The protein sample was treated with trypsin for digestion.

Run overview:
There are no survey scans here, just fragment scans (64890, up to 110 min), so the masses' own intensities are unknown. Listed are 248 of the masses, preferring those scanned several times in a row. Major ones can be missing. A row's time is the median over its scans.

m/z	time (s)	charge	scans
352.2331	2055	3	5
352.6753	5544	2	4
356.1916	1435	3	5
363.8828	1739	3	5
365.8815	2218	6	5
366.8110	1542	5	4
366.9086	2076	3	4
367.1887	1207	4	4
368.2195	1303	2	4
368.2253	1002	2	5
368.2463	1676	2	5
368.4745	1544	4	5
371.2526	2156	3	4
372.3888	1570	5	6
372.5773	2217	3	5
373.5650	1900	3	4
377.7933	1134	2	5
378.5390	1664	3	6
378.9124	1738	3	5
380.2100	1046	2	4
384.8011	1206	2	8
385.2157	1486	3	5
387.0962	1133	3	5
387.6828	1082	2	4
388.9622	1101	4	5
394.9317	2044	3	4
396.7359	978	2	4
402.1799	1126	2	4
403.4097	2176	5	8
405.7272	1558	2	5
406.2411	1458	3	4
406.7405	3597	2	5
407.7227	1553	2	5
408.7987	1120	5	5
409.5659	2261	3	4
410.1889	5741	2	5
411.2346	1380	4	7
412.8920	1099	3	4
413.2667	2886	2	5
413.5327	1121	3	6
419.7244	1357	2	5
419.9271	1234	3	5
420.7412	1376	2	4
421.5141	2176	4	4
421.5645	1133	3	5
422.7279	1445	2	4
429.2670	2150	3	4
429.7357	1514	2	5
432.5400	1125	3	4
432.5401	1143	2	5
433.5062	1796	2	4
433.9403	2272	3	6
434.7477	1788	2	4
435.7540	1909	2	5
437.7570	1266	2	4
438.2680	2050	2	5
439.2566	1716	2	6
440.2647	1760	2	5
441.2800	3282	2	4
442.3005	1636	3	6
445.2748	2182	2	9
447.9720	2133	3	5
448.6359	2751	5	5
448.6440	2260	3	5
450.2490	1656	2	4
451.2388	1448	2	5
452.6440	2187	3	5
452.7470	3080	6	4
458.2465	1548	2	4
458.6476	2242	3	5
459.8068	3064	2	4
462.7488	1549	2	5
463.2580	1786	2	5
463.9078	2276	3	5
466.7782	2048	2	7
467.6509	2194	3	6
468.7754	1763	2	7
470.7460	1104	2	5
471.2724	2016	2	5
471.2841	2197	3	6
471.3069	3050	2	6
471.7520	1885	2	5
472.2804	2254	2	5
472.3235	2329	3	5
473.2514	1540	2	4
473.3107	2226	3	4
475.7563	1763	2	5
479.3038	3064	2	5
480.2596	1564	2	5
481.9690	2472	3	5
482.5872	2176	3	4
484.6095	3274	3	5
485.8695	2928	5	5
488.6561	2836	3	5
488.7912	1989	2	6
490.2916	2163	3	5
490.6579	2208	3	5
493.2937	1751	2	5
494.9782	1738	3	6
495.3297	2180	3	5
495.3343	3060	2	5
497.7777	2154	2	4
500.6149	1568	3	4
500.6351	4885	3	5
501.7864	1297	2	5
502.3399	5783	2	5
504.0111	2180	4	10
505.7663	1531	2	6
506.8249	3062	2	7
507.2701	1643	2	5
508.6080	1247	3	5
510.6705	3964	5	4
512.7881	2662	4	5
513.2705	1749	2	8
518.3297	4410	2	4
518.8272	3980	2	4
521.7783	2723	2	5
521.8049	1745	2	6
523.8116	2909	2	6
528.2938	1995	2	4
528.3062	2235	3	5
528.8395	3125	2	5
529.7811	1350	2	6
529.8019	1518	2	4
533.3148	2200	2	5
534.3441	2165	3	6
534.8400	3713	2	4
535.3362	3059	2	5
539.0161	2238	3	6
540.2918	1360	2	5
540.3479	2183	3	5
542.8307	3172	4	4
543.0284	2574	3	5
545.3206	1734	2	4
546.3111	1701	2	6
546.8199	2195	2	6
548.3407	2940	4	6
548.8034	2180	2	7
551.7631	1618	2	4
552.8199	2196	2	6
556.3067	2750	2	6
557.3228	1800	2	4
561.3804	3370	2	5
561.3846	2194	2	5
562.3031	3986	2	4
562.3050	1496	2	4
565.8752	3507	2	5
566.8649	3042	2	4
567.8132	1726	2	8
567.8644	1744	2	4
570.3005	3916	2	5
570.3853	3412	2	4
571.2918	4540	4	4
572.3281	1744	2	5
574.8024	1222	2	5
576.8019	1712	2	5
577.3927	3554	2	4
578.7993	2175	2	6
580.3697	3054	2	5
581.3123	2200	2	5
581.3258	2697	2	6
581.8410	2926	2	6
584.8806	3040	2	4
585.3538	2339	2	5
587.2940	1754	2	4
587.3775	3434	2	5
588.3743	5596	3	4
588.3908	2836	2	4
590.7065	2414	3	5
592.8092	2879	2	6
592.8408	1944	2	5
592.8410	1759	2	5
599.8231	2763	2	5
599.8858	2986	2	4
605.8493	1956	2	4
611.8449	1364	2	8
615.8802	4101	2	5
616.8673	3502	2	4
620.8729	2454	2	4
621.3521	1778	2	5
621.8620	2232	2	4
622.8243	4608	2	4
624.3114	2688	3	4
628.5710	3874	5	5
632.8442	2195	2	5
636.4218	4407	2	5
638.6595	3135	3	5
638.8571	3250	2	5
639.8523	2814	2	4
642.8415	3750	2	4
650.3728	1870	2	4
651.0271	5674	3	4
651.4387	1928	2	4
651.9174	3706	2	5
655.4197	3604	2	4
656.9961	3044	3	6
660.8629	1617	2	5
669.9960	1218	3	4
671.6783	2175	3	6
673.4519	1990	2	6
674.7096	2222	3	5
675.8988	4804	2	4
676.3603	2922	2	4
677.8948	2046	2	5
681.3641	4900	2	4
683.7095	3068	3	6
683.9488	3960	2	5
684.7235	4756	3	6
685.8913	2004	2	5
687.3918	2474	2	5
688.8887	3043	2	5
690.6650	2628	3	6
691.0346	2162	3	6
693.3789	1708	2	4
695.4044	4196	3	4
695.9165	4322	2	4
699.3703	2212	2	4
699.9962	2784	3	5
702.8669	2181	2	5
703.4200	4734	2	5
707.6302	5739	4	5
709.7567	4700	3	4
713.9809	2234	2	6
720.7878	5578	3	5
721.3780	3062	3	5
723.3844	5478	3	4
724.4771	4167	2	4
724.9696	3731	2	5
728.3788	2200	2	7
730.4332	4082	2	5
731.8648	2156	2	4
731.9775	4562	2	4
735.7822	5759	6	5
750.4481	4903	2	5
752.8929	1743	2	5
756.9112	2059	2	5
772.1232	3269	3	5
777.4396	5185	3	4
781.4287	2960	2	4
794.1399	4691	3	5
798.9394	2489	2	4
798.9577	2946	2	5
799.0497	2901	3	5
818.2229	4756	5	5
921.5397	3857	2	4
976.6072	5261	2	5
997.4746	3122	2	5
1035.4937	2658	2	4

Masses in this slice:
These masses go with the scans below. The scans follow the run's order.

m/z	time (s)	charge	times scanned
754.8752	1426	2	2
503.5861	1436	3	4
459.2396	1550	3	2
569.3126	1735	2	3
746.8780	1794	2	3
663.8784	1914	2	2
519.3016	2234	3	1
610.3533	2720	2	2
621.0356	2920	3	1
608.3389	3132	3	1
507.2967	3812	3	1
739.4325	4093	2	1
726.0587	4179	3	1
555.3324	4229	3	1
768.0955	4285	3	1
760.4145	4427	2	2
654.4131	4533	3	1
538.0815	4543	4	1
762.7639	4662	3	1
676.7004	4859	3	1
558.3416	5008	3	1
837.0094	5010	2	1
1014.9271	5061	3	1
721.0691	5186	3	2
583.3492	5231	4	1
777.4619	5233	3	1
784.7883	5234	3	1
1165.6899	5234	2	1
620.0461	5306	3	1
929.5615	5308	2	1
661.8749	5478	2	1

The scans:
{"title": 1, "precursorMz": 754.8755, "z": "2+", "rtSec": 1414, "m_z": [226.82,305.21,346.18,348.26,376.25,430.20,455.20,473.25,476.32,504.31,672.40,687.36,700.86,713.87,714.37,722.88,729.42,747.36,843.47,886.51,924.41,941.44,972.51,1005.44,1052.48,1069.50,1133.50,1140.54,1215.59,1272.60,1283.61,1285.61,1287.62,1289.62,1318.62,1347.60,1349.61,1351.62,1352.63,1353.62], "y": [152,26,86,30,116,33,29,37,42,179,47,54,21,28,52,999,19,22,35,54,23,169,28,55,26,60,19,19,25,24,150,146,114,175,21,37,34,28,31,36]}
Proposed peptide: [TMTpro]-AQPAGNETM[Oxidation]NR [99%]
Peaks accounted for:
m/z 305.21: cleaved tag
m/z 348.26: a1
m/z 376.25: b1
m/z 473.25: y4-CH4SO
m/z 476.32: a2
m/z 504.31: b2
m/z 672.40: b4
m/z 722.88: precursor-CH4SO²⁺
m/z 729.42: b5
m/z 843.47: b6
m/z 941.44: y9-CH4SO
m/z 972.51: b7
m/z 1005.44: y9
m/z 1069.50: y10-CH4SO
m/z 1133.50: y10

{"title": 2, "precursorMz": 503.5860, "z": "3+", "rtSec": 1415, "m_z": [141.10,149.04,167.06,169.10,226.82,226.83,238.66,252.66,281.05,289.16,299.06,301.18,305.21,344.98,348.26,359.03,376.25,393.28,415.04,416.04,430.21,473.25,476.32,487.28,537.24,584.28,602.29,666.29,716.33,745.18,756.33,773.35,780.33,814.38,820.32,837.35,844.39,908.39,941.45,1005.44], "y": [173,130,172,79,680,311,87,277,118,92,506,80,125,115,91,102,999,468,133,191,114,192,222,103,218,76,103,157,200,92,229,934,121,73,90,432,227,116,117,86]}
Proposed peptide: [TMTpro]-AQPAGNETM[Oxidation]NR [99%]
Peaks accounted for:
m/z 289.16: y2
m/z 305.21: cleaved tag
m/z 348.26: a1
m/z 376.25: b1
m/z 473.25: y4-CH4SO
m/z 476.32: a2
m/z 487.28: b2-NH3
m/z 537.24: y4
m/z 602.29: y5-CH4SO
m/z 666.29: y5
m/z 716.33: y6-CH4SO
m/z 773.35: y7-CH4SO
m/z 780.33: y6
m/z 820.32: y7-NH3
m/z 837.35: y7
m/z 844.39: y8-CH4SO
m/z 908.39: y8
m/z 1005.44: y9

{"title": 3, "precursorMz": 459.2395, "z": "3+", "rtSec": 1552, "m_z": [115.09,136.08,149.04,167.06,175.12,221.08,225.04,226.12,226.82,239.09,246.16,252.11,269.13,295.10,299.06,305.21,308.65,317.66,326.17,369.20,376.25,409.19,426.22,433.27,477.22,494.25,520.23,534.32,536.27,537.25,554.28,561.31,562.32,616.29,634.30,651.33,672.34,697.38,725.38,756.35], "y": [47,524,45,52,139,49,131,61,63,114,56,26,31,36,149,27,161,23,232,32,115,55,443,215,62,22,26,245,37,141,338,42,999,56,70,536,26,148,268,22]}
Proposed peptide: [TMTpro]-AGEYPQGGHR [99%]
Peaks accounted for:
m/z 136.08: Y immonium
m/z 175.12: y1
m/z 226.12: int PQ
m/z 252.11: int GGH
m/z 269.13: y5-NH3²⁺
m/z 305.21: cleaved tag
m/z 317.66: y6-NH3²⁺
m/z 326.17: y6²⁺
m/z 369.20: y3
m/z 376.25: b1
m/z 409.19: y4-NH3
m/z 426.22: y4
m/z 433.27: b2
m/z 477.22: int PQGGH
m/z 534.32: a3
m/z 537.25: y5-NH3
m/z 554.28: y5
m/z 562.32: b3
m/z 634.30: y6-NH3
m/z 651.33: y6
m/z 697.38: a4
m/z 725.38: b4

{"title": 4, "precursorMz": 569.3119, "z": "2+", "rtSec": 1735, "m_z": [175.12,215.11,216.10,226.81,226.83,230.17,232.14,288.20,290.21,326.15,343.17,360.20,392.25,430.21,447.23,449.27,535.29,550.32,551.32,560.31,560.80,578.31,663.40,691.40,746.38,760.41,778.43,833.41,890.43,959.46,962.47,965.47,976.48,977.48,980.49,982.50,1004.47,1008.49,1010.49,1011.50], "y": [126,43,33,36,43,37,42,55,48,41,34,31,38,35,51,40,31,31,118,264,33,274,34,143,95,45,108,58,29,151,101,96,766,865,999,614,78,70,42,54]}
Proposed peptide: [TMTpro]-SGELSQGR [99%]
Peaks accounted for:
m/z 175.12: y1
m/z 215.11: y2-NH3
m/z 232.14: y2
m/z 343.17: y3-NH3
m/z 360.20: y3
m/z 392.25: b1
m/z 430.21: y4-NH3
m/z 447.23: y4
m/z 449.27: b2
m/z 550.32: a3
m/z 560.31: y5
m/z 560.80: precursor-NH3²⁺
m/z 578.31: b3
m/z 663.40: a4
m/z 691.40: b4
m/z 746.38: y7
m/z 760.41: b5-H2O
m/z 778.43: b5

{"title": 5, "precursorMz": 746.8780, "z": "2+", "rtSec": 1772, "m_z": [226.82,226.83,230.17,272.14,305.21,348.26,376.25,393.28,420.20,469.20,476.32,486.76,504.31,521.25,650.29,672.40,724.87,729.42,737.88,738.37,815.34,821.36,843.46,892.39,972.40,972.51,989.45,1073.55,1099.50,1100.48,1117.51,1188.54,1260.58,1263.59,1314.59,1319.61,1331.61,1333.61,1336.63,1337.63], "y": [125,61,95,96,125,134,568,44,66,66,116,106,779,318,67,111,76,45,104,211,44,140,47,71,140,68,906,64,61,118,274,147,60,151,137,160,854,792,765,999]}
Relative to scan 2, this peptide measures about 15.99 Da lighter. Recurring here: that scan's b1. Moved by the same mass: scan 2's y4 to 521.25, y5 to 650.29, y7 to 821.36, y8 to 892.39, y9 to 989.45.
Proposed peptide: [TMTpro]-AQPAGNETMNR [99%]
Peaks accounted for:
m/z 272.14: y2-NH3
m/z 305.21: cleaved tag
m/z 348.26: a1
m/z 376.25: b1
m/z 420.20: y3
m/z 469.20: int PAGNE
m/z 476.32: a2
m/z 504.31: b2
m/z 521.25: y4
m/z 650.29: y5
m/z 672.40: b4
m/z 729.42: b5
m/z 737.88: precursor-H2O²⁺
m/z 738.37: precursor-NH3²⁺
m/z 821.36: y7
m/z 843.46: b6
m/z 892.39: y8
m/z 972.51: b7
m/z 989.45: y9
m/z 1073.55: b8
m/z 1099.50: y10-H2O
m/z 1100.48: y10-NH3
m/z 1117.51: y10

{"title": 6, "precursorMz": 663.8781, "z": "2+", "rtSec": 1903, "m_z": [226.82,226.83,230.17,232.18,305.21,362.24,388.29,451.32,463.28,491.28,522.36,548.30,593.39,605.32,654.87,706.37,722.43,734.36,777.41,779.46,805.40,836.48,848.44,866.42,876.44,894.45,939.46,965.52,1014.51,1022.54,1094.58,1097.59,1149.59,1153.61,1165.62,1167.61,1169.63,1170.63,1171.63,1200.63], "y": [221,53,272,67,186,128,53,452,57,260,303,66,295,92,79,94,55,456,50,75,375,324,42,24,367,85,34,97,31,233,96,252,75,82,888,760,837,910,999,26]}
Proposed peptide: [TMTpro]-GEGGEAAK[TMTpro] [99%]
Peaks accounted for:
m/z 305.21: cleaved tag
m/z 362.24: b1
m/z 451.32: y1
m/z 463.28: a2
m/z 491.28: b2
m/z 522.36: y2
m/z 548.30: b3
m/z 593.39: y3
m/z 605.32: b4
m/z 654.87: precursor-H2O²⁺
m/z 706.37: a5
m/z 722.43: y4
m/z 734.36: b5
m/z 777.41: a6
m/z 779.46: y5
m/z 805.40: b6
m/z 836.48: y6
m/z 848.44: a7
m/z 876.44: b7
m/z 965.52: y7

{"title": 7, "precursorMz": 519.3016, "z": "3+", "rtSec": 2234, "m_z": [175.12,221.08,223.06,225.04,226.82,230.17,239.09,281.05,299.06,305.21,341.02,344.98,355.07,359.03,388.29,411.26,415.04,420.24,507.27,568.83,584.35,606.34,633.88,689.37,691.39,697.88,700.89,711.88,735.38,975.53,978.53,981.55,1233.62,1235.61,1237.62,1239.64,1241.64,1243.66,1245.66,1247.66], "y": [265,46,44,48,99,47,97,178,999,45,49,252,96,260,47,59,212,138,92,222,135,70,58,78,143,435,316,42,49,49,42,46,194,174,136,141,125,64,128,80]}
Proposed peptide: [TMTpro]-DSVEK[TMTpro]VDR [99%]
Peaks accounted for:
m/z 175.12: y1
m/z 305.21: cleaved tag
m/z 411.26: y4²⁺
m/z 420.24: b1
m/z 507.27: b2
m/z 568.83: y7²⁺
m/z 584.35: b5²⁺
m/z 606.34: b3
m/z 633.88: b6²⁺
m/z 691.39: b7²⁺
m/z 735.38: b4

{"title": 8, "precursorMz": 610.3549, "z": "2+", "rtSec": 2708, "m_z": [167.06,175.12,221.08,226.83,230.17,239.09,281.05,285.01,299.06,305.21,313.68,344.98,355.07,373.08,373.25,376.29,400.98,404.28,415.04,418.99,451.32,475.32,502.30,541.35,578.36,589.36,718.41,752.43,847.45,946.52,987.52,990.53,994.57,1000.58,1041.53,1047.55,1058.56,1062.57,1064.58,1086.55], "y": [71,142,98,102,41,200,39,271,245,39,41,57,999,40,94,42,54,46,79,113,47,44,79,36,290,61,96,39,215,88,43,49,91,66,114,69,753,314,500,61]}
Proposed peptide: [TMTpro]-GINEEVVR [90%]
Peaks accounted for:
m/z 175.12: y1
m/z 305.21: cleaved tag
m/z 373.25: y3
m/z 475.32: b2
m/z 502.30: y4
m/z 589.36: b3
m/z 718.41: b4
m/z 847.45: b5
m/z 946.52: b6

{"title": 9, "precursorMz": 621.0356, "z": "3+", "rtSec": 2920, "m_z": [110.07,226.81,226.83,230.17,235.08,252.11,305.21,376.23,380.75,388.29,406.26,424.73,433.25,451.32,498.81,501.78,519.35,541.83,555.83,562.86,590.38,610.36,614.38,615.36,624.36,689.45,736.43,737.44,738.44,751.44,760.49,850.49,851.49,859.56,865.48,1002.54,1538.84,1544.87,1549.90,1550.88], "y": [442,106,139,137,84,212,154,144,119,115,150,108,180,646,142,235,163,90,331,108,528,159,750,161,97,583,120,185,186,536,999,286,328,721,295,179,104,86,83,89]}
Proposed peptide: [TMTpro]-TLAVAVHNHYK[TMTpro] [99%]
Peaks accounted for:
m/z 110.07: H immonium
m/z 252.11: int HN
m/z 305.21: cleaved tag
m/z 376.23: y3²⁺
m/z 406.26: b1
m/z 424.73: y4-NH3²⁺
m/z 433.25: y4²⁺
m/z 451.32: y1
m/z 498.81: b7²⁺
m/z 501.78: y5²⁺
m/z 519.35: b2
m/z 555.83: b8²⁺
m/z 590.38: b3
m/z 614.38: y2
m/z 615.36: precursor-NH3³⁺
m/z 624.36: b9²⁺
m/z 689.45: b4
m/z 751.44: y3
m/z 760.49: b5
m/z 859.56: b6
m/z 865.48: y4
m/z 1002.54: y5

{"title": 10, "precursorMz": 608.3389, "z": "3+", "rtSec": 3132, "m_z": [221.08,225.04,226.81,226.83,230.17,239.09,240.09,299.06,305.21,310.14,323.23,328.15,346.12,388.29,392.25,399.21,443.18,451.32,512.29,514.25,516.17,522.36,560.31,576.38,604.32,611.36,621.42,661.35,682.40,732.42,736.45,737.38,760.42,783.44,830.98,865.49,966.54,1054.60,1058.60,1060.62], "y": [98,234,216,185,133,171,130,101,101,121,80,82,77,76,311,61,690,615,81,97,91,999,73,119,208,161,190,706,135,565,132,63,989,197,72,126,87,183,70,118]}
Proposed peptide: [TMTpro]-SPDGVPTEDVAK[TMTpro] [99%]
Peaks accounted for:
m/z 305.21: cleaved tag
m/z 310.14: int PTE-H2O
m/z 328.15: int PTE
m/z 346.12: int TED
m/z 392.25: b1
m/z 443.18: int PTED
m/z 451.32: y1
m/z 522.36: y2
m/z 604.32: b3
m/z 621.42: y3
m/z 661.35: b4
m/z 732.42: a5
m/z 736.45: y4
m/z 760.42: b5
m/z 865.49: y5
m/z 966.54: y6

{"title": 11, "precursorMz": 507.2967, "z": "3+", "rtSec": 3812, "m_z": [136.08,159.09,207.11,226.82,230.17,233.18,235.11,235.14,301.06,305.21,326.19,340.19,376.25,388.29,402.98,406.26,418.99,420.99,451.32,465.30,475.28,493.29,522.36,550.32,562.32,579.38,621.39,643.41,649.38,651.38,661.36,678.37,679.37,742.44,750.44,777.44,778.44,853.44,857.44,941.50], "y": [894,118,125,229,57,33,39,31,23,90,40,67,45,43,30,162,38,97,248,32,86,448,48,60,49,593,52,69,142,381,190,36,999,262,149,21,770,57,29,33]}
Proposed peptide: [TMTpro]-TSWVYAGK[TMTpro] [98%]
Peaks accounted for:
m/z 136.08: Y immonium
m/z 159.09: W immonium
m/z 207.11: int YA-CO
m/z 235.11: int YA
m/z 305.21: cleaved tag
m/z 406.26: b1
m/z 451.32: y1
m/z 465.30: a2
m/z 475.28: b2-H2O
m/z 493.29: b2
m/z 579.38: y3
m/z 651.38: a3
m/z 661.36: b3-H2O
m/z 679.37: b3
m/z 742.44: y4
m/z 750.44: a4
m/z 778.44: b4
m/z 941.50: b5

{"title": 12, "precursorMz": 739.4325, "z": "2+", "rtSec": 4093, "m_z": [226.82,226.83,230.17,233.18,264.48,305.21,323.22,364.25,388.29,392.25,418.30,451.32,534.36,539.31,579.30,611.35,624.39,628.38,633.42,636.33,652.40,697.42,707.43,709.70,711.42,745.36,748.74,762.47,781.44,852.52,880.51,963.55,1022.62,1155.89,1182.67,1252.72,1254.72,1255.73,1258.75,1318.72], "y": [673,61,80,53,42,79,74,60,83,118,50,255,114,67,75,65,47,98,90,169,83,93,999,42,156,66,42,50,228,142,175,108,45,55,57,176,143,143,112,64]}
Proposed peptide: [TMTpro]-SFLEVM[Oxidation]K[TMTpro] [98%]
Peaks accounted for:
m/z 305.21: cleaved tag
m/z 364.25: a1
m/z 392.25: b1
m/z 451.32: y1
m/z 534.36: y2-CH4SO
m/z 539.31: b2
m/z 624.39: a3
m/z 633.42: y3-CH4SO
m/z 652.40: b3
m/z 697.42: y3
m/z 707.43: precursor-CH4SO²⁺
m/z 762.47: y4-CH4SO
m/z 781.44: b4
m/z 852.52: a5
m/z 880.51: b5
m/z 963.55: b6-CH4SO
m/z 1022.62: y6-CH4SO

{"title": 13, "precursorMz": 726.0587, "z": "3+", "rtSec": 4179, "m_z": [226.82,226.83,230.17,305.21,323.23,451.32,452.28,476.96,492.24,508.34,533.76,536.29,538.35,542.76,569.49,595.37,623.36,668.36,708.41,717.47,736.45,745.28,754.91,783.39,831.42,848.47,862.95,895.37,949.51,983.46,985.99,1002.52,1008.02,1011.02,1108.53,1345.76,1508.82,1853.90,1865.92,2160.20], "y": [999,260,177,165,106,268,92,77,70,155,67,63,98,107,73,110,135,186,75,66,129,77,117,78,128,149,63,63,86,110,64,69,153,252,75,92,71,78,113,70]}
Proposed peptide: [TMTpro]-FTDYYNLAYNK[TMTpro]R [55%]; else something unlisted [45%]
Peaks accounted for:
m/z 305.21: cleaved tag
m/z 452.28: b1
m/z 668.36: b3
m/z 754.91: y9²⁺
m/z 831.42: b4
m/z 862.95: y11²⁺
m/z 1108.53: b6
m/z 1345.76: y8
m/z 1508.82: y9

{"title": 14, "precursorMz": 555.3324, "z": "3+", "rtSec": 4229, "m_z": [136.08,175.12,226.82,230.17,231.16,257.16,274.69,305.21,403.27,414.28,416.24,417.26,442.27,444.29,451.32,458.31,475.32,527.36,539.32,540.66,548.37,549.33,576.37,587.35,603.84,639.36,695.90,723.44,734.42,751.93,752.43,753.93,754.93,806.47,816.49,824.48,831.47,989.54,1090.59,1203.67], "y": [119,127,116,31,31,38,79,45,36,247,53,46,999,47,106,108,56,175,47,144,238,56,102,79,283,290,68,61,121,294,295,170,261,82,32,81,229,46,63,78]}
Proposed peptide: [TMTpro]-RITGTPFEALVR [99%]
Peaks accounted for:
m/z 175.12: y1
m/z 231.16: b1²⁺
m/z 257.16: y2-NH3
m/z 305.21: cleaved tag
m/z 416.24: y7²⁺
m/z 417.26: b5²⁺
m/z 458.31: y4
m/z 539.32: b7²⁺
m/z 549.33: precursor-H2O³⁺
m/z 587.35: y5
m/z 603.84: b8²⁺
m/z 639.36: b9²⁺
m/z 695.90: b10²⁺
m/z 734.42: y6
m/z 816.49: b5-NH3
m/z 831.47: y7
m/z 989.54: y9
m/z 1090.59: y10
m/z 1203.67: y11

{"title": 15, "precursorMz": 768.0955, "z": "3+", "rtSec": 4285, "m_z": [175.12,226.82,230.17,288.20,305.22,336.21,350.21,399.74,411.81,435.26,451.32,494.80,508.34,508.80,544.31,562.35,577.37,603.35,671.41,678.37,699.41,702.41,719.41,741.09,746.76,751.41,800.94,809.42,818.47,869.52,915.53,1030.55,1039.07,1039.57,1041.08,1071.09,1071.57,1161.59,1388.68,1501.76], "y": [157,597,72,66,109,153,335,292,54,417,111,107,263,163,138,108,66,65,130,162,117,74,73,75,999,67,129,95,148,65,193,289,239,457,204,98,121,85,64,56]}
Proposed peptide: [TMTpro]-K[TMTpro]LGM[Oxidation]SMDNVVVTLDR [90%]
Peaks accounted for:
m/z 175.12: y1
m/z 305.22: cleaved tag
m/z 603.35: y5
m/z 702.41: y6
m/z 746.76: precursor-CH4SO³⁺
m/z 751.41: b8²⁺
m/z 800.94: b9²⁺
m/z 915.53: y8
m/z 1030.55: y9
m/z 1161.59: y10
m/z 1388.68: y13-CH4SO
m/z 1501.76: y14-CH4SO
Probably mixed in: [TMTpro]-LGSHVAFAANPNFYGK[TMTpro]/3 at m/z 767.76, with y1 451.32, y2 508.34, b3 562.35, y3 671.41, b4 699.41, y4 818.47, b6 869.52

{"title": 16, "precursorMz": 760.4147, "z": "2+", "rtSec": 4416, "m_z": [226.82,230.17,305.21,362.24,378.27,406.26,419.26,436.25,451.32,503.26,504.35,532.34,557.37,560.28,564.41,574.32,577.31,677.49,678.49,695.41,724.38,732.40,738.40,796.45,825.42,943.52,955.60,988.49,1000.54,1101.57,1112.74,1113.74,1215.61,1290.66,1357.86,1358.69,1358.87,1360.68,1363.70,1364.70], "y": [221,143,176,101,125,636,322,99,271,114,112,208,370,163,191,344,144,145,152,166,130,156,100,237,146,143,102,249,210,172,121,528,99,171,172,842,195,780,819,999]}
Proposed peptide: [TMTpro]-NIYTFGPTFR [99%]
Peaks accounted for:
m/z 305.21: cleaved tag
m/z 419.26: b1
m/z 503.26: y4-NH3
m/z 504.35: a2
m/z 532.34: b2
m/z 560.28: y5-NH3
m/z 577.31: y5
m/z 695.41: b3
m/z 724.38: y6
m/z 796.45: b4
m/z 825.42: y7
m/z 943.52: b5
m/z 988.49: y8
m/z 1000.54: b6
m/z 1101.57: y9

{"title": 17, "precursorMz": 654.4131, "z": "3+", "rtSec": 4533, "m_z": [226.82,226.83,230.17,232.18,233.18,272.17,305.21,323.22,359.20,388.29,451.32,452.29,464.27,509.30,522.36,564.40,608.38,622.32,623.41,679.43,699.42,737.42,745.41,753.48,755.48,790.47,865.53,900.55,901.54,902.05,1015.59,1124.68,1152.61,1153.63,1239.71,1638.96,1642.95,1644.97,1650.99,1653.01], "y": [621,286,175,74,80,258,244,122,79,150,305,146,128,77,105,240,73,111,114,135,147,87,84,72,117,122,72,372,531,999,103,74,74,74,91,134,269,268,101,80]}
Proposed peptide: [TMTpro]-FGVEIK[TMTpro]DLK[TMTpro] [99%]
Peaks accounted for:
m/z 305.21: cleaved tag
m/z 451.32: y1
m/z 452.29: b1
m/z 509.30: b2
m/z 564.40: y2
m/z 608.38: b3
m/z 679.43: y3
m/z 699.42: b7²⁺
m/z 737.42: b4
m/z 755.48: y8²⁺

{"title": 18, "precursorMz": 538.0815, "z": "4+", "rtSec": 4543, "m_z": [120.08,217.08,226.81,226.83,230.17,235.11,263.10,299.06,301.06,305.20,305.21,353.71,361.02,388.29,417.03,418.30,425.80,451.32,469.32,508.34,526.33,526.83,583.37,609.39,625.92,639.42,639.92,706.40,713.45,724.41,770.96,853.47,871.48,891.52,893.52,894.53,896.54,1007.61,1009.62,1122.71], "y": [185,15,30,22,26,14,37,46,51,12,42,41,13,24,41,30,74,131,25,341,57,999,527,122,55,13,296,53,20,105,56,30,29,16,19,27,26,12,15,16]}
Proposed peptide: [TMTpro]-LK[TMTpro]SDILFDTGK[TMTpro] [99%]
Peaks accounted for:
m/z 120.08: F immonium
m/z 217.08: int DT
m/z 235.11: int FD-CO
m/z 263.10: int FD
m/z 305.20: y3²⁺
m/z 305.21: cleaved tag
m/z 353.71: y4-H2O²⁺
m/z 418.30: b1
m/z 425.80: b2²⁺
m/z 451.32: y1
m/z 469.32: b3²⁺
m/z 508.34: y2
m/z 526.83: b4²⁺
m/z 583.37: b5²⁺
m/z 609.39: y3
m/z 639.92: b6²⁺
m/z 706.40: y4-H2O
m/z 713.45: b7²⁺
m/z 724.41: y4
m/z 770.96: b8²⁺
m/z 853.47: y5-H2O
m/z 871.48: y5

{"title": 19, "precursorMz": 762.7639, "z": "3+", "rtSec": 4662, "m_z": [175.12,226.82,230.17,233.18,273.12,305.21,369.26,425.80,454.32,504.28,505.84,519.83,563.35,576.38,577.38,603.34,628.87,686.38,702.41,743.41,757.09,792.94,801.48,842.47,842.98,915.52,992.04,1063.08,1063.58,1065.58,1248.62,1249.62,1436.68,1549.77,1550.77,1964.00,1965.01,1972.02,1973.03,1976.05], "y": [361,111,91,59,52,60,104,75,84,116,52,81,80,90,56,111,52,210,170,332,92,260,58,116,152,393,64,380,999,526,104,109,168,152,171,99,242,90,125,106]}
Relative to scan 15, the neutral mass is about 15.99 Da lighter. Recurring here: that scan's y1, y5, y6 and y8. Moved by the same mass, divided by the ion's charge: scan 15's b8²⁺ to 743.41, b9²⁺ to 792.94.
Proposed peptide: [TMTpro]-K[TMTpro]LGMSMDNVVVTLDR [99%]
Peaks accounted for:
m/z 175.12: y1
m/z 273.12: y2-NH3
m/z 305.21: cleaved tag
m/z 369.26: b1²⁺
m/z 425.80: b2²⁺
m/z 454.32: b3²⁺
m/z 504.28: y4
m/z 519.83: b4²⁺
m/z 563.35: b5²⁺
m/z 603.34: y5
m/z 628.87: b6²⁺
m/z 686.38: b7²⁺
m/z 702.41: y6
m/z 743.41: b8²⁺
m/z 757.09: precursor-NH3³⁺
m/z 792.94: b9²⁺
m/z 801.48: y7
m/z 842.47: b10²⁺
m/z 842.98: b10²⁺+i
m/z 915.52: y8
m/z 1248.62: y11
m/z 1249.62: y11+i
m/z 1436.68: y13
m/z 1549.77: y14
m/z 1550.77: y14+i

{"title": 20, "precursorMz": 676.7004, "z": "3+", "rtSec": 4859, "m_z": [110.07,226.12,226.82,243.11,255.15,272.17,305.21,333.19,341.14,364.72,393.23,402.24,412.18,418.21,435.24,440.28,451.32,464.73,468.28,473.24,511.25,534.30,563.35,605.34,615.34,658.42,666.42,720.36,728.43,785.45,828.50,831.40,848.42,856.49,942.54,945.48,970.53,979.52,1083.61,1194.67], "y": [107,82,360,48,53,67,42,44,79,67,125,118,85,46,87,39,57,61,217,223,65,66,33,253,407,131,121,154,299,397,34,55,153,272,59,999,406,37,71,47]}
Proposed peptide: [TMTpro]-YFLGANLPQDAVYPR [99%]
Peaks accounted for:
m/z 226.12: int PQ
m/z 243.11: int GAN
m/z 255.15: y2-NH3
m/z 272.17: y2
m/z 305.21: cleaved tag
m/z 341.14: int PQD
m/z 412.18: int PQDA
m/z 418.21: y3-NH3
m/z 435.24: y3
m/z 440.28: a1
m/z 464.73: y8-NH3²⁺
m/z 468.28: b1
m/z 473.24: y8²⁺
m/z 511.25: int PQDAV
m/z 534.30: y4
m/z 605.34: y5
m/z 615.34: b2
m/z 720.36: y6
m/z 728.43: b3
m/z 785.45: b4
m/z 828.50: a5
m/z 831.40: y7-NH3
m/z 848.42: y7
m/z 856.49: b5
m/z 942.54: a6
m/z 945.48: y8
m/z 970.53: b6
m/z 1083.61: b7

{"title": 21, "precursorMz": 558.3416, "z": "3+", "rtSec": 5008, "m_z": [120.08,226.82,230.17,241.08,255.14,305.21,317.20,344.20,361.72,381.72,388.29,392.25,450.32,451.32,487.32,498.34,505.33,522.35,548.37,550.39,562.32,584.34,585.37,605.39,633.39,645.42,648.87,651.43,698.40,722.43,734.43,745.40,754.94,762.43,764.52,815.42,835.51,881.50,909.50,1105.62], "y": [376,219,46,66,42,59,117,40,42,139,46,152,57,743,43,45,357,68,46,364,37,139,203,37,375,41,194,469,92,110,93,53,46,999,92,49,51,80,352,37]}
Proposed peptide: [TMTpro]-SLQEFLTVK[TMTpro] [99%]
Peaks accounted for:
m/z 120.08: F immonium
m/z 305.21: cleaved tag
m/z 392.25: b1
m/z 451.32: y1
m/z 487.32: b2-H2O
m/z 505.33: b2
m/z 550.39: y2
m/z 605.39: a3
m/z 633.39: b3
m/z 651.43: y3
m/z 734.43: a4
m/z 745.40: b4-NH3
m/z 762.43: b4
m/z 764.52: y4
m/z 881.50: a5
m/z 909.50: b5
m/z 1105.62: b7-H2O

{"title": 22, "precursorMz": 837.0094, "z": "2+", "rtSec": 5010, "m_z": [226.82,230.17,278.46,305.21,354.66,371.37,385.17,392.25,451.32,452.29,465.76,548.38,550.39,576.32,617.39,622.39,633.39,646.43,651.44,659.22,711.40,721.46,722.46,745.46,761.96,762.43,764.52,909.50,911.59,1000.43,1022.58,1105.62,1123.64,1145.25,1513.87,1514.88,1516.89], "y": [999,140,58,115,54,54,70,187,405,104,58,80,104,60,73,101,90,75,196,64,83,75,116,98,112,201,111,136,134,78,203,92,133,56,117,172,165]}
Same neutral mass as scan 21, in a different charge state and at about the same time. Recurring here: scan 21's b1, b3, b4, b5, y1, y2, y3 and y4.
Proposed peptide: [TMTpro]-SLQEFLTVK[TMTpro] [99%]
Peaks accounted for:
m/z 305.21: cleaved tag
m/z 392.25: b1
m/z 451.32: y1
m/z 550.39: y2
m/z 633.39: b3
m/z 651.44: y3
m/z 762.43: b4
m/z 764.52: y4
m/z 909.50: b5
m/z 911.59: y5
m/z 1022.58: b6
m/z 1105.62: b7-H2O
m/z 1123.64: b7

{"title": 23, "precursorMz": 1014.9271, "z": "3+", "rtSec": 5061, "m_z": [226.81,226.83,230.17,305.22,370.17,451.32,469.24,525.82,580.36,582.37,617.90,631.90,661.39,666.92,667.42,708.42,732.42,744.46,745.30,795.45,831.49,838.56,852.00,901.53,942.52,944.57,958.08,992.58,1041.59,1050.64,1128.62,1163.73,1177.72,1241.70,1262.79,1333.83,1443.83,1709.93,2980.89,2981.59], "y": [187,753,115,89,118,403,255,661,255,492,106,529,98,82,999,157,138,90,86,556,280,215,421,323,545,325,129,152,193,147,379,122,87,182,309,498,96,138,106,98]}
Proposed peptide: [TMTpro]-TK[TMTpro]PDIVAPGTNVLSVFSQEK[TMTpro] [99%]
Peaks accounted for:
m/z 305.22: cleaved tag
m/z 370.17: int PGTN
m/z 451.32: y1
m/z 469.24: int PGTNV
m/z 525.82: b4²⁺
m/z 580.36: y2
m/z 582.37: b5²⁺
m/z 631.90: b6²⁺
m/z 667.42: b7²⁺
m/z 708.42: y3
m/z 744.46: b9²⁺
m/z 795.45: y4
m/z 838.56: b2
m/z 852.00: b11²⁺
m/z 901.53: b12²⁺
m/z 942.52: y5
m/z 958.08: b13²⁺
m/z 992.58: b14-H2O²⁺
m/z 1041.59: y6
m/z 1050.64: b4
m/z 1128.62: y7
m/z 1163.73: b5
m/z 1241.70: y8
m/z 1262.79: b6
m/z 1333.83: b7
m/z 1709.93: y13

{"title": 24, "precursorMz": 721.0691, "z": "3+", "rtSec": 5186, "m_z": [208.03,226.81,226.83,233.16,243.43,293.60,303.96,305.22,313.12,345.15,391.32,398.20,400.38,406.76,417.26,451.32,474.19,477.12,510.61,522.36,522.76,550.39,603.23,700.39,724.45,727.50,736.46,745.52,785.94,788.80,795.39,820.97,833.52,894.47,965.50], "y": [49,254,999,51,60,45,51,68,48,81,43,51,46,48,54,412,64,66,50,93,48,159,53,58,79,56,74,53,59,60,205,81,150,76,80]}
Proposed peptide: [TMTpro]-NNFDVALSYPWVK[TMTpro] [99%]
Peaks accounted for:
m/z 305.22: cleaved tag
m/z 417.26: y4²⁺
m/z 451.32: y1
m/z 550.39: y2
m/z 736.46: y3
m/z 795.39: b4
m/z 833.52: y4
m/z 894.47: b5
m/z 965.50: b6

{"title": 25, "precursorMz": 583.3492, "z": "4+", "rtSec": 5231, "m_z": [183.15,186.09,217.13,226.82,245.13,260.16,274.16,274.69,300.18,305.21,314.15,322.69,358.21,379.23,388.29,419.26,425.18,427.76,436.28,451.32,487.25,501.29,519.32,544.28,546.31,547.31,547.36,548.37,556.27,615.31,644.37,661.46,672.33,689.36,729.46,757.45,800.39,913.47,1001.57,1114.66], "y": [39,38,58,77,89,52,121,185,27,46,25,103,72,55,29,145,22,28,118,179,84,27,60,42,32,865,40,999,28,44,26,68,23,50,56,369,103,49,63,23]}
Proposed peptide: [TMTpro]-NQPLPFLEGAGQIIPK[TMTpro] [99%]
Peaks accounted for:
m/z 186.09: int GQ
m/z 217.13: int PF-CO
m/z 245.13: int PF
m/z 274.69: y2²⁺
m/z 305.21: cleaved tag
m/z 314.15: int GAGQ
m/z 358.21: int LPF
m/z 419.26: b1
m/z 451.32: y1
m/z 487.25: int PFLE
m/z 519.32: a2
m/z 544.28: int PFLEG
m/z 547.31: b2
m/z 548.37: y2
m/z 615.31: int PFLEGA
m/z 644.37: b3
m/z 661.46: y3
m/z 729.46: a4
m/z 757.45: b4
m/z 1001.57: b6
m/z 1114.66: b7

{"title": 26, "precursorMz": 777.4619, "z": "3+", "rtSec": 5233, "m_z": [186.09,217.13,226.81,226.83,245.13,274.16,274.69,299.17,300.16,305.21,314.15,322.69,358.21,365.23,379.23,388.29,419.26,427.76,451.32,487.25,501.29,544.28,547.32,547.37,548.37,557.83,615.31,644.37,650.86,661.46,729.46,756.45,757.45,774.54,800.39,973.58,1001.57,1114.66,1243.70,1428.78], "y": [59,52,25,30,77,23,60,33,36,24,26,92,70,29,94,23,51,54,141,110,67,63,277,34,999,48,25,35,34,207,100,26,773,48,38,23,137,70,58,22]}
The same neutral mass as scan 25, in a different charge state and at about the same time. Recurring here: that scan's b3, b4, b6, b7, y1, y2, y2²⁺ and y3.
Proposed peptide: [TMTpro]-NQPLPFLEGAGQIIPK[TMTpro] [99%]
Peaks accounted for:
m/z 186.09: int GQ
m/z 217.13: int PF-CO
m/z 245.13: int PF
m/z 274.69: y2²⁺
m/z 299.17: int GQI
m/z 300.16: int LEG
m/z 305.21: cleaved tag
m/z 314.15: int GAGQ
m/z 358.21: int LPF
m/z 419.26: b1
m/z 451.32: y1
m/z 487.25: int PFLE
m/z 544.28: int PFLEG
m/z 547.32: b2
m/z 548.37: y2
m/z 615.31: int PFLEGA
m/z 644.37: b3
m/z 661.46: y3
m/z 729.46: a4
m/z 757.45: b4
m/z 774.54: y4
m/z 973.58: a6
m/z 1001.57: b6
m/z 1114.66: b7
m/z 1243.70: b8
m/z 1428.78: b11

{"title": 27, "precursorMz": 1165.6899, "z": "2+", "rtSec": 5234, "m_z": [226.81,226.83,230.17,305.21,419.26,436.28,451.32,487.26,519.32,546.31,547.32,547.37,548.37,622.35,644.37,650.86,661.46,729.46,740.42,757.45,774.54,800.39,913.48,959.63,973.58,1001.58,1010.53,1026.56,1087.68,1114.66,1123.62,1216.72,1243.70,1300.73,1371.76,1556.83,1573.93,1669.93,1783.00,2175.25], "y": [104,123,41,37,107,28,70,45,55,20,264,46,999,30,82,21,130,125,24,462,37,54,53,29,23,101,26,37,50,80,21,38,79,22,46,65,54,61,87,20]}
The same neutral mass as scan 26, at another charge and at about the same time. Recurring here: scan 26's b4, b6, b7, b8, y1, y2, y3 and y4.
Proposed peptide: [TMTpro]-NQPLPFLEGAGQIIPK[TMTpro] [99%]
Peaks accounted for:
m/z 305.21: cleaved tag
m/z 419.26: b1
m/z 451.32: y1
m/z 487.26: int PFLE
m/z 519.32: a2
m/z 547.32: b2
m/z 548.37: y2
m/z 644.37: b3
m/z 661.46: y3
m/z 729.46: a4
m/z 740.42: b4-NH3
m/z 757.45: b4
m/z 774.54: y4
m/z 959.63: y6
m/z 973.58: a6
m/z 1001.58: b6
m/z 1087.68: y8
m/z 1114.66: b7
m/z 1216.72: y9
m/z 1243.70: b8
m/z 1300.73: b9
m/z 1371.76: b10
m/z 1556.83: b12
m/z 1573.93: y12
m/z 1669.93: b13
m/z 1783.00: b14

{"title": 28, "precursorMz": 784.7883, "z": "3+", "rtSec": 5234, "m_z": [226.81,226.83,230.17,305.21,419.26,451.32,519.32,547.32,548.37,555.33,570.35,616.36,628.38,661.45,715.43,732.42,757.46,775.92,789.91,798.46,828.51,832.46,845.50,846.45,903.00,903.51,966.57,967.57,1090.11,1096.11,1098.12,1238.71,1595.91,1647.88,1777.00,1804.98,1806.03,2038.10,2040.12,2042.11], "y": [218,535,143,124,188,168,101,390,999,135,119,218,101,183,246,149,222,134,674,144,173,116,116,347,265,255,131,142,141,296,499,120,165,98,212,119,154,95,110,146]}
Proposed peptide: [TMTpro]-NQPLPFLEGAGQIIPK[TMTpro] with a sodium ion in place of a proton (+21.982 Da); the site is not settled [40%]; else something unlisted [60%]
Peaks accounted for:
m/z 305.21: cleaved tag
m/z 419.26: b1
m/z 451.32: y1
m/z 519.32: a2
m/z 547.32: b2
m/z 548.37: y2
m/z 616.36: a3
m/z 661.45: y3
m/z 757.46: b4
m/z 798.46: y12²⁺
m/z 903.51: y14²⁺
m/z 967.57: y15²⁺
m/z 1238.71: y9
m/z 1595.91: y12
m/z 1777.00: a14
m/z 1804.98: b14
m/z 1806.03: y14

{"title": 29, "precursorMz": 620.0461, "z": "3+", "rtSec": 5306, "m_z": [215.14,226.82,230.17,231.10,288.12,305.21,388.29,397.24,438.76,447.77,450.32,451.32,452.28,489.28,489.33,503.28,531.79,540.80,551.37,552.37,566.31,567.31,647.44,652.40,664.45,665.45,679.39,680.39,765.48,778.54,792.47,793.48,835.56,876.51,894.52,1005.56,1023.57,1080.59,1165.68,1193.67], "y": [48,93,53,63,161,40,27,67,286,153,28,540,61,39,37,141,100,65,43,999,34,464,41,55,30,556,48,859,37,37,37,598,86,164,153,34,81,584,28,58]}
Proposed peptide: [TMTpro]-FDILTEGIITK[TMTpro] [99%]
Peaks accounted for:
m/z 215.14: int LT
m/z 231.10: int TE
m/z 288.12: int TEG
m/z 305.21: cleaved tag
m/z 451.32: y1
m/z 452.28: b1
m/z 552.37: y2
m/z 567.31: b2
m/z 647.44: y3-H2O
m/z 652.40: a3
m/z 665.45: y3
m/z 680.39: b3
m/z 765.48: a4
m/z 778.54: y4
m/z 793.48: b4
m/z 835.56: y5
m/z 876.51: b5-H2O
m/z 894.52: b5
m/z 1005.56: b6-H2O
m/z 1023.57: b6
m/z 1080.59: b7
m/z 1165.68: a8
m/z 1193.67: b8

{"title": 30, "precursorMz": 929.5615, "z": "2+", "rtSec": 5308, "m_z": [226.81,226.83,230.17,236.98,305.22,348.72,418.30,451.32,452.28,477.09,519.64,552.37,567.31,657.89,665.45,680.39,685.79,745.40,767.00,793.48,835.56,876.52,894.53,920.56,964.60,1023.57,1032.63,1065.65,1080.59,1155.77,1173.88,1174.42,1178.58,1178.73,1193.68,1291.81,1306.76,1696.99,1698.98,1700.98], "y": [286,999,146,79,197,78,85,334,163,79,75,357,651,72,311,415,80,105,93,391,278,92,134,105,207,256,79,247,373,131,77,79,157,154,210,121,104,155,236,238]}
Same neutral mass as scan 29, at another charge and at about the same time. Shared peaks include scan 29's b5, b6, b7, b8, y1, y2, y3 and y5.
Proposed peptide: [TMTpro]-FDILTEGIITK[TMTpro] [99%]
Peaks accounted for:
m/z 305.22: cleaved tag
m/z 451.32: y1
m/z 452.28: b1
m/z 552.37: y2
m/z 567.31: b2
m/z 665.45: y3
m/z 680.39: b3
m/z 793.48: b4
m/z 835.56: y5
m/z 894.53: b5
m/z 920.56: precursor-H2O²⁺
m/z 964.60: y6
m/z 1023.57: b6
m/z 1065.65: y7
m/z 1080.59: b7
m/z 1178.73: y8
m/z 1193.68: b8
m/z 1291.81: y9
m/z 1306.76: b9

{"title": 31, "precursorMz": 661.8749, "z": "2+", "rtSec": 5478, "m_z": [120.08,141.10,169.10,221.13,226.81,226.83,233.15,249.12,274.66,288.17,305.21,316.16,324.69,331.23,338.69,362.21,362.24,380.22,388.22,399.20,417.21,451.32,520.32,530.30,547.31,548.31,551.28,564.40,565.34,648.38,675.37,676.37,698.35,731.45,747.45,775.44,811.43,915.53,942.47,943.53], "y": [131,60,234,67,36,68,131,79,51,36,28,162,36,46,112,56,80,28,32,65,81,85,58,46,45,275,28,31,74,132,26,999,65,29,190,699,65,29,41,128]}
Proposed peptide: [TMTpro]-GWQVPAFTL [99%]
Peaks accounted for:
m/z 120.08: F immonium
m/z 141.10: int PA-CO
m/z 169.10: int PA
m/z 221.13: int FT-CO
m/z 233.15: y2
m/z 249.12: int FT
m/z 305.21: cleaved tag
m/z 316.16: int PAF
m/z 362.21: y3-H2O
m/z 362.24: b1
m/z 380.22: y3
m/z 417.21: int PAFT
m/z 520.32: a2
m/z 548.31: b2
m/z 648.38: a3
m/z 676.37: b3
m/z 747.45: a4
m/z 775.44: b4
m/z 915.53: a6
m/z 943.53: b6

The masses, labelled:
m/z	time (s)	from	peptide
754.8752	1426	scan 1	[TMTpro]-AQPAGNETM[Oxidation]NR
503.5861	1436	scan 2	[TMTpro]-AQPAGNETM[Oxidation]NR
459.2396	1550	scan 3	[TMTpro]-AGEYPQGGHR
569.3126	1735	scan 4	[TMTpro]-SGELSQGR
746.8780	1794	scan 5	[TMTpro]-AQPAGNETMNR
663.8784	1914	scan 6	[TMTpro]-GEGGEAAK[TMTpro]
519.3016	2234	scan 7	[TMTpro]-DSVEK[TMTpro]VDR
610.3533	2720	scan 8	[TMTpro]-GINEEVVR
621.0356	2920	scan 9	[TMTpro]-TLAVAVHNHYK[TMTpro]
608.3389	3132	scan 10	[TMTpro]-SPDGVPTEDVAK[TMTpro]
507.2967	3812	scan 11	[TMTpro]-TSWVYAGK[TMTpro]
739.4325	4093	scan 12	[TMTpro]-SFLEVM[Oxidation]K[TMTpro]
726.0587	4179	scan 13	[TMTpro]-FTDYYNLAYNK[TMTpro]R (uncertain)
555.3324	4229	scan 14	[TMTpro]-RITGTPFEALVR
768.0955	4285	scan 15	[TMTpro]-K[TMTpro]LGM[Oxidation]SMDNVVVTLDR
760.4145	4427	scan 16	[TMTpro]-NIYTFGPTFR
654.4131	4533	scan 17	[TMTpro]-FGVEIK[TMTpro]DLK[TMTpro]
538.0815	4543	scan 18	[TMTpro]-LK[TMTpro]SDILFDTGK[TMTpro]
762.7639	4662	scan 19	[TMTpro]-K[TMTpro]LGMSMDNVVVTLDR
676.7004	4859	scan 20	[TMTpro]-YFLGANLPQDAVYPR
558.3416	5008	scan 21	[TMTpro]-SLQEFLTVK[TMTpro]
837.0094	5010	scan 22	[TMTpro]-SLQEFLTVK[TMTpro]
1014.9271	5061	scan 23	[TMTpro]-TK[TMTpro]PDIVAPGTNVLSVFSQEK[TMTpro]
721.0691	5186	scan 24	[TMTpro]-NNFDVALSYPWVK[TMTpro]
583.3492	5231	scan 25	[TMTpro]-NQPLPFLEGAGQIIPK[TMTpro]
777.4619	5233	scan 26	[TMTpro]-NQPLPFLEGAGQIIPK[TMTpro]
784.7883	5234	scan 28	[TMTpro]-NQPLPFLEGAGQIIPK[TMTpro] plus a sodium ion in place of a proton (+21.982 Da), site not determined (only a guess)
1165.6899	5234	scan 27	[TMTpro]-NQPLPFLEGAGQIIPK[TMTpro]
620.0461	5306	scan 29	[TMTpro]-FDILTEGIITK[TMTpro]
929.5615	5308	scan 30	[TMTpro]-FDILTEGIITK[TMTpro]
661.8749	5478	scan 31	[TMTpro]-GWQVPAFTL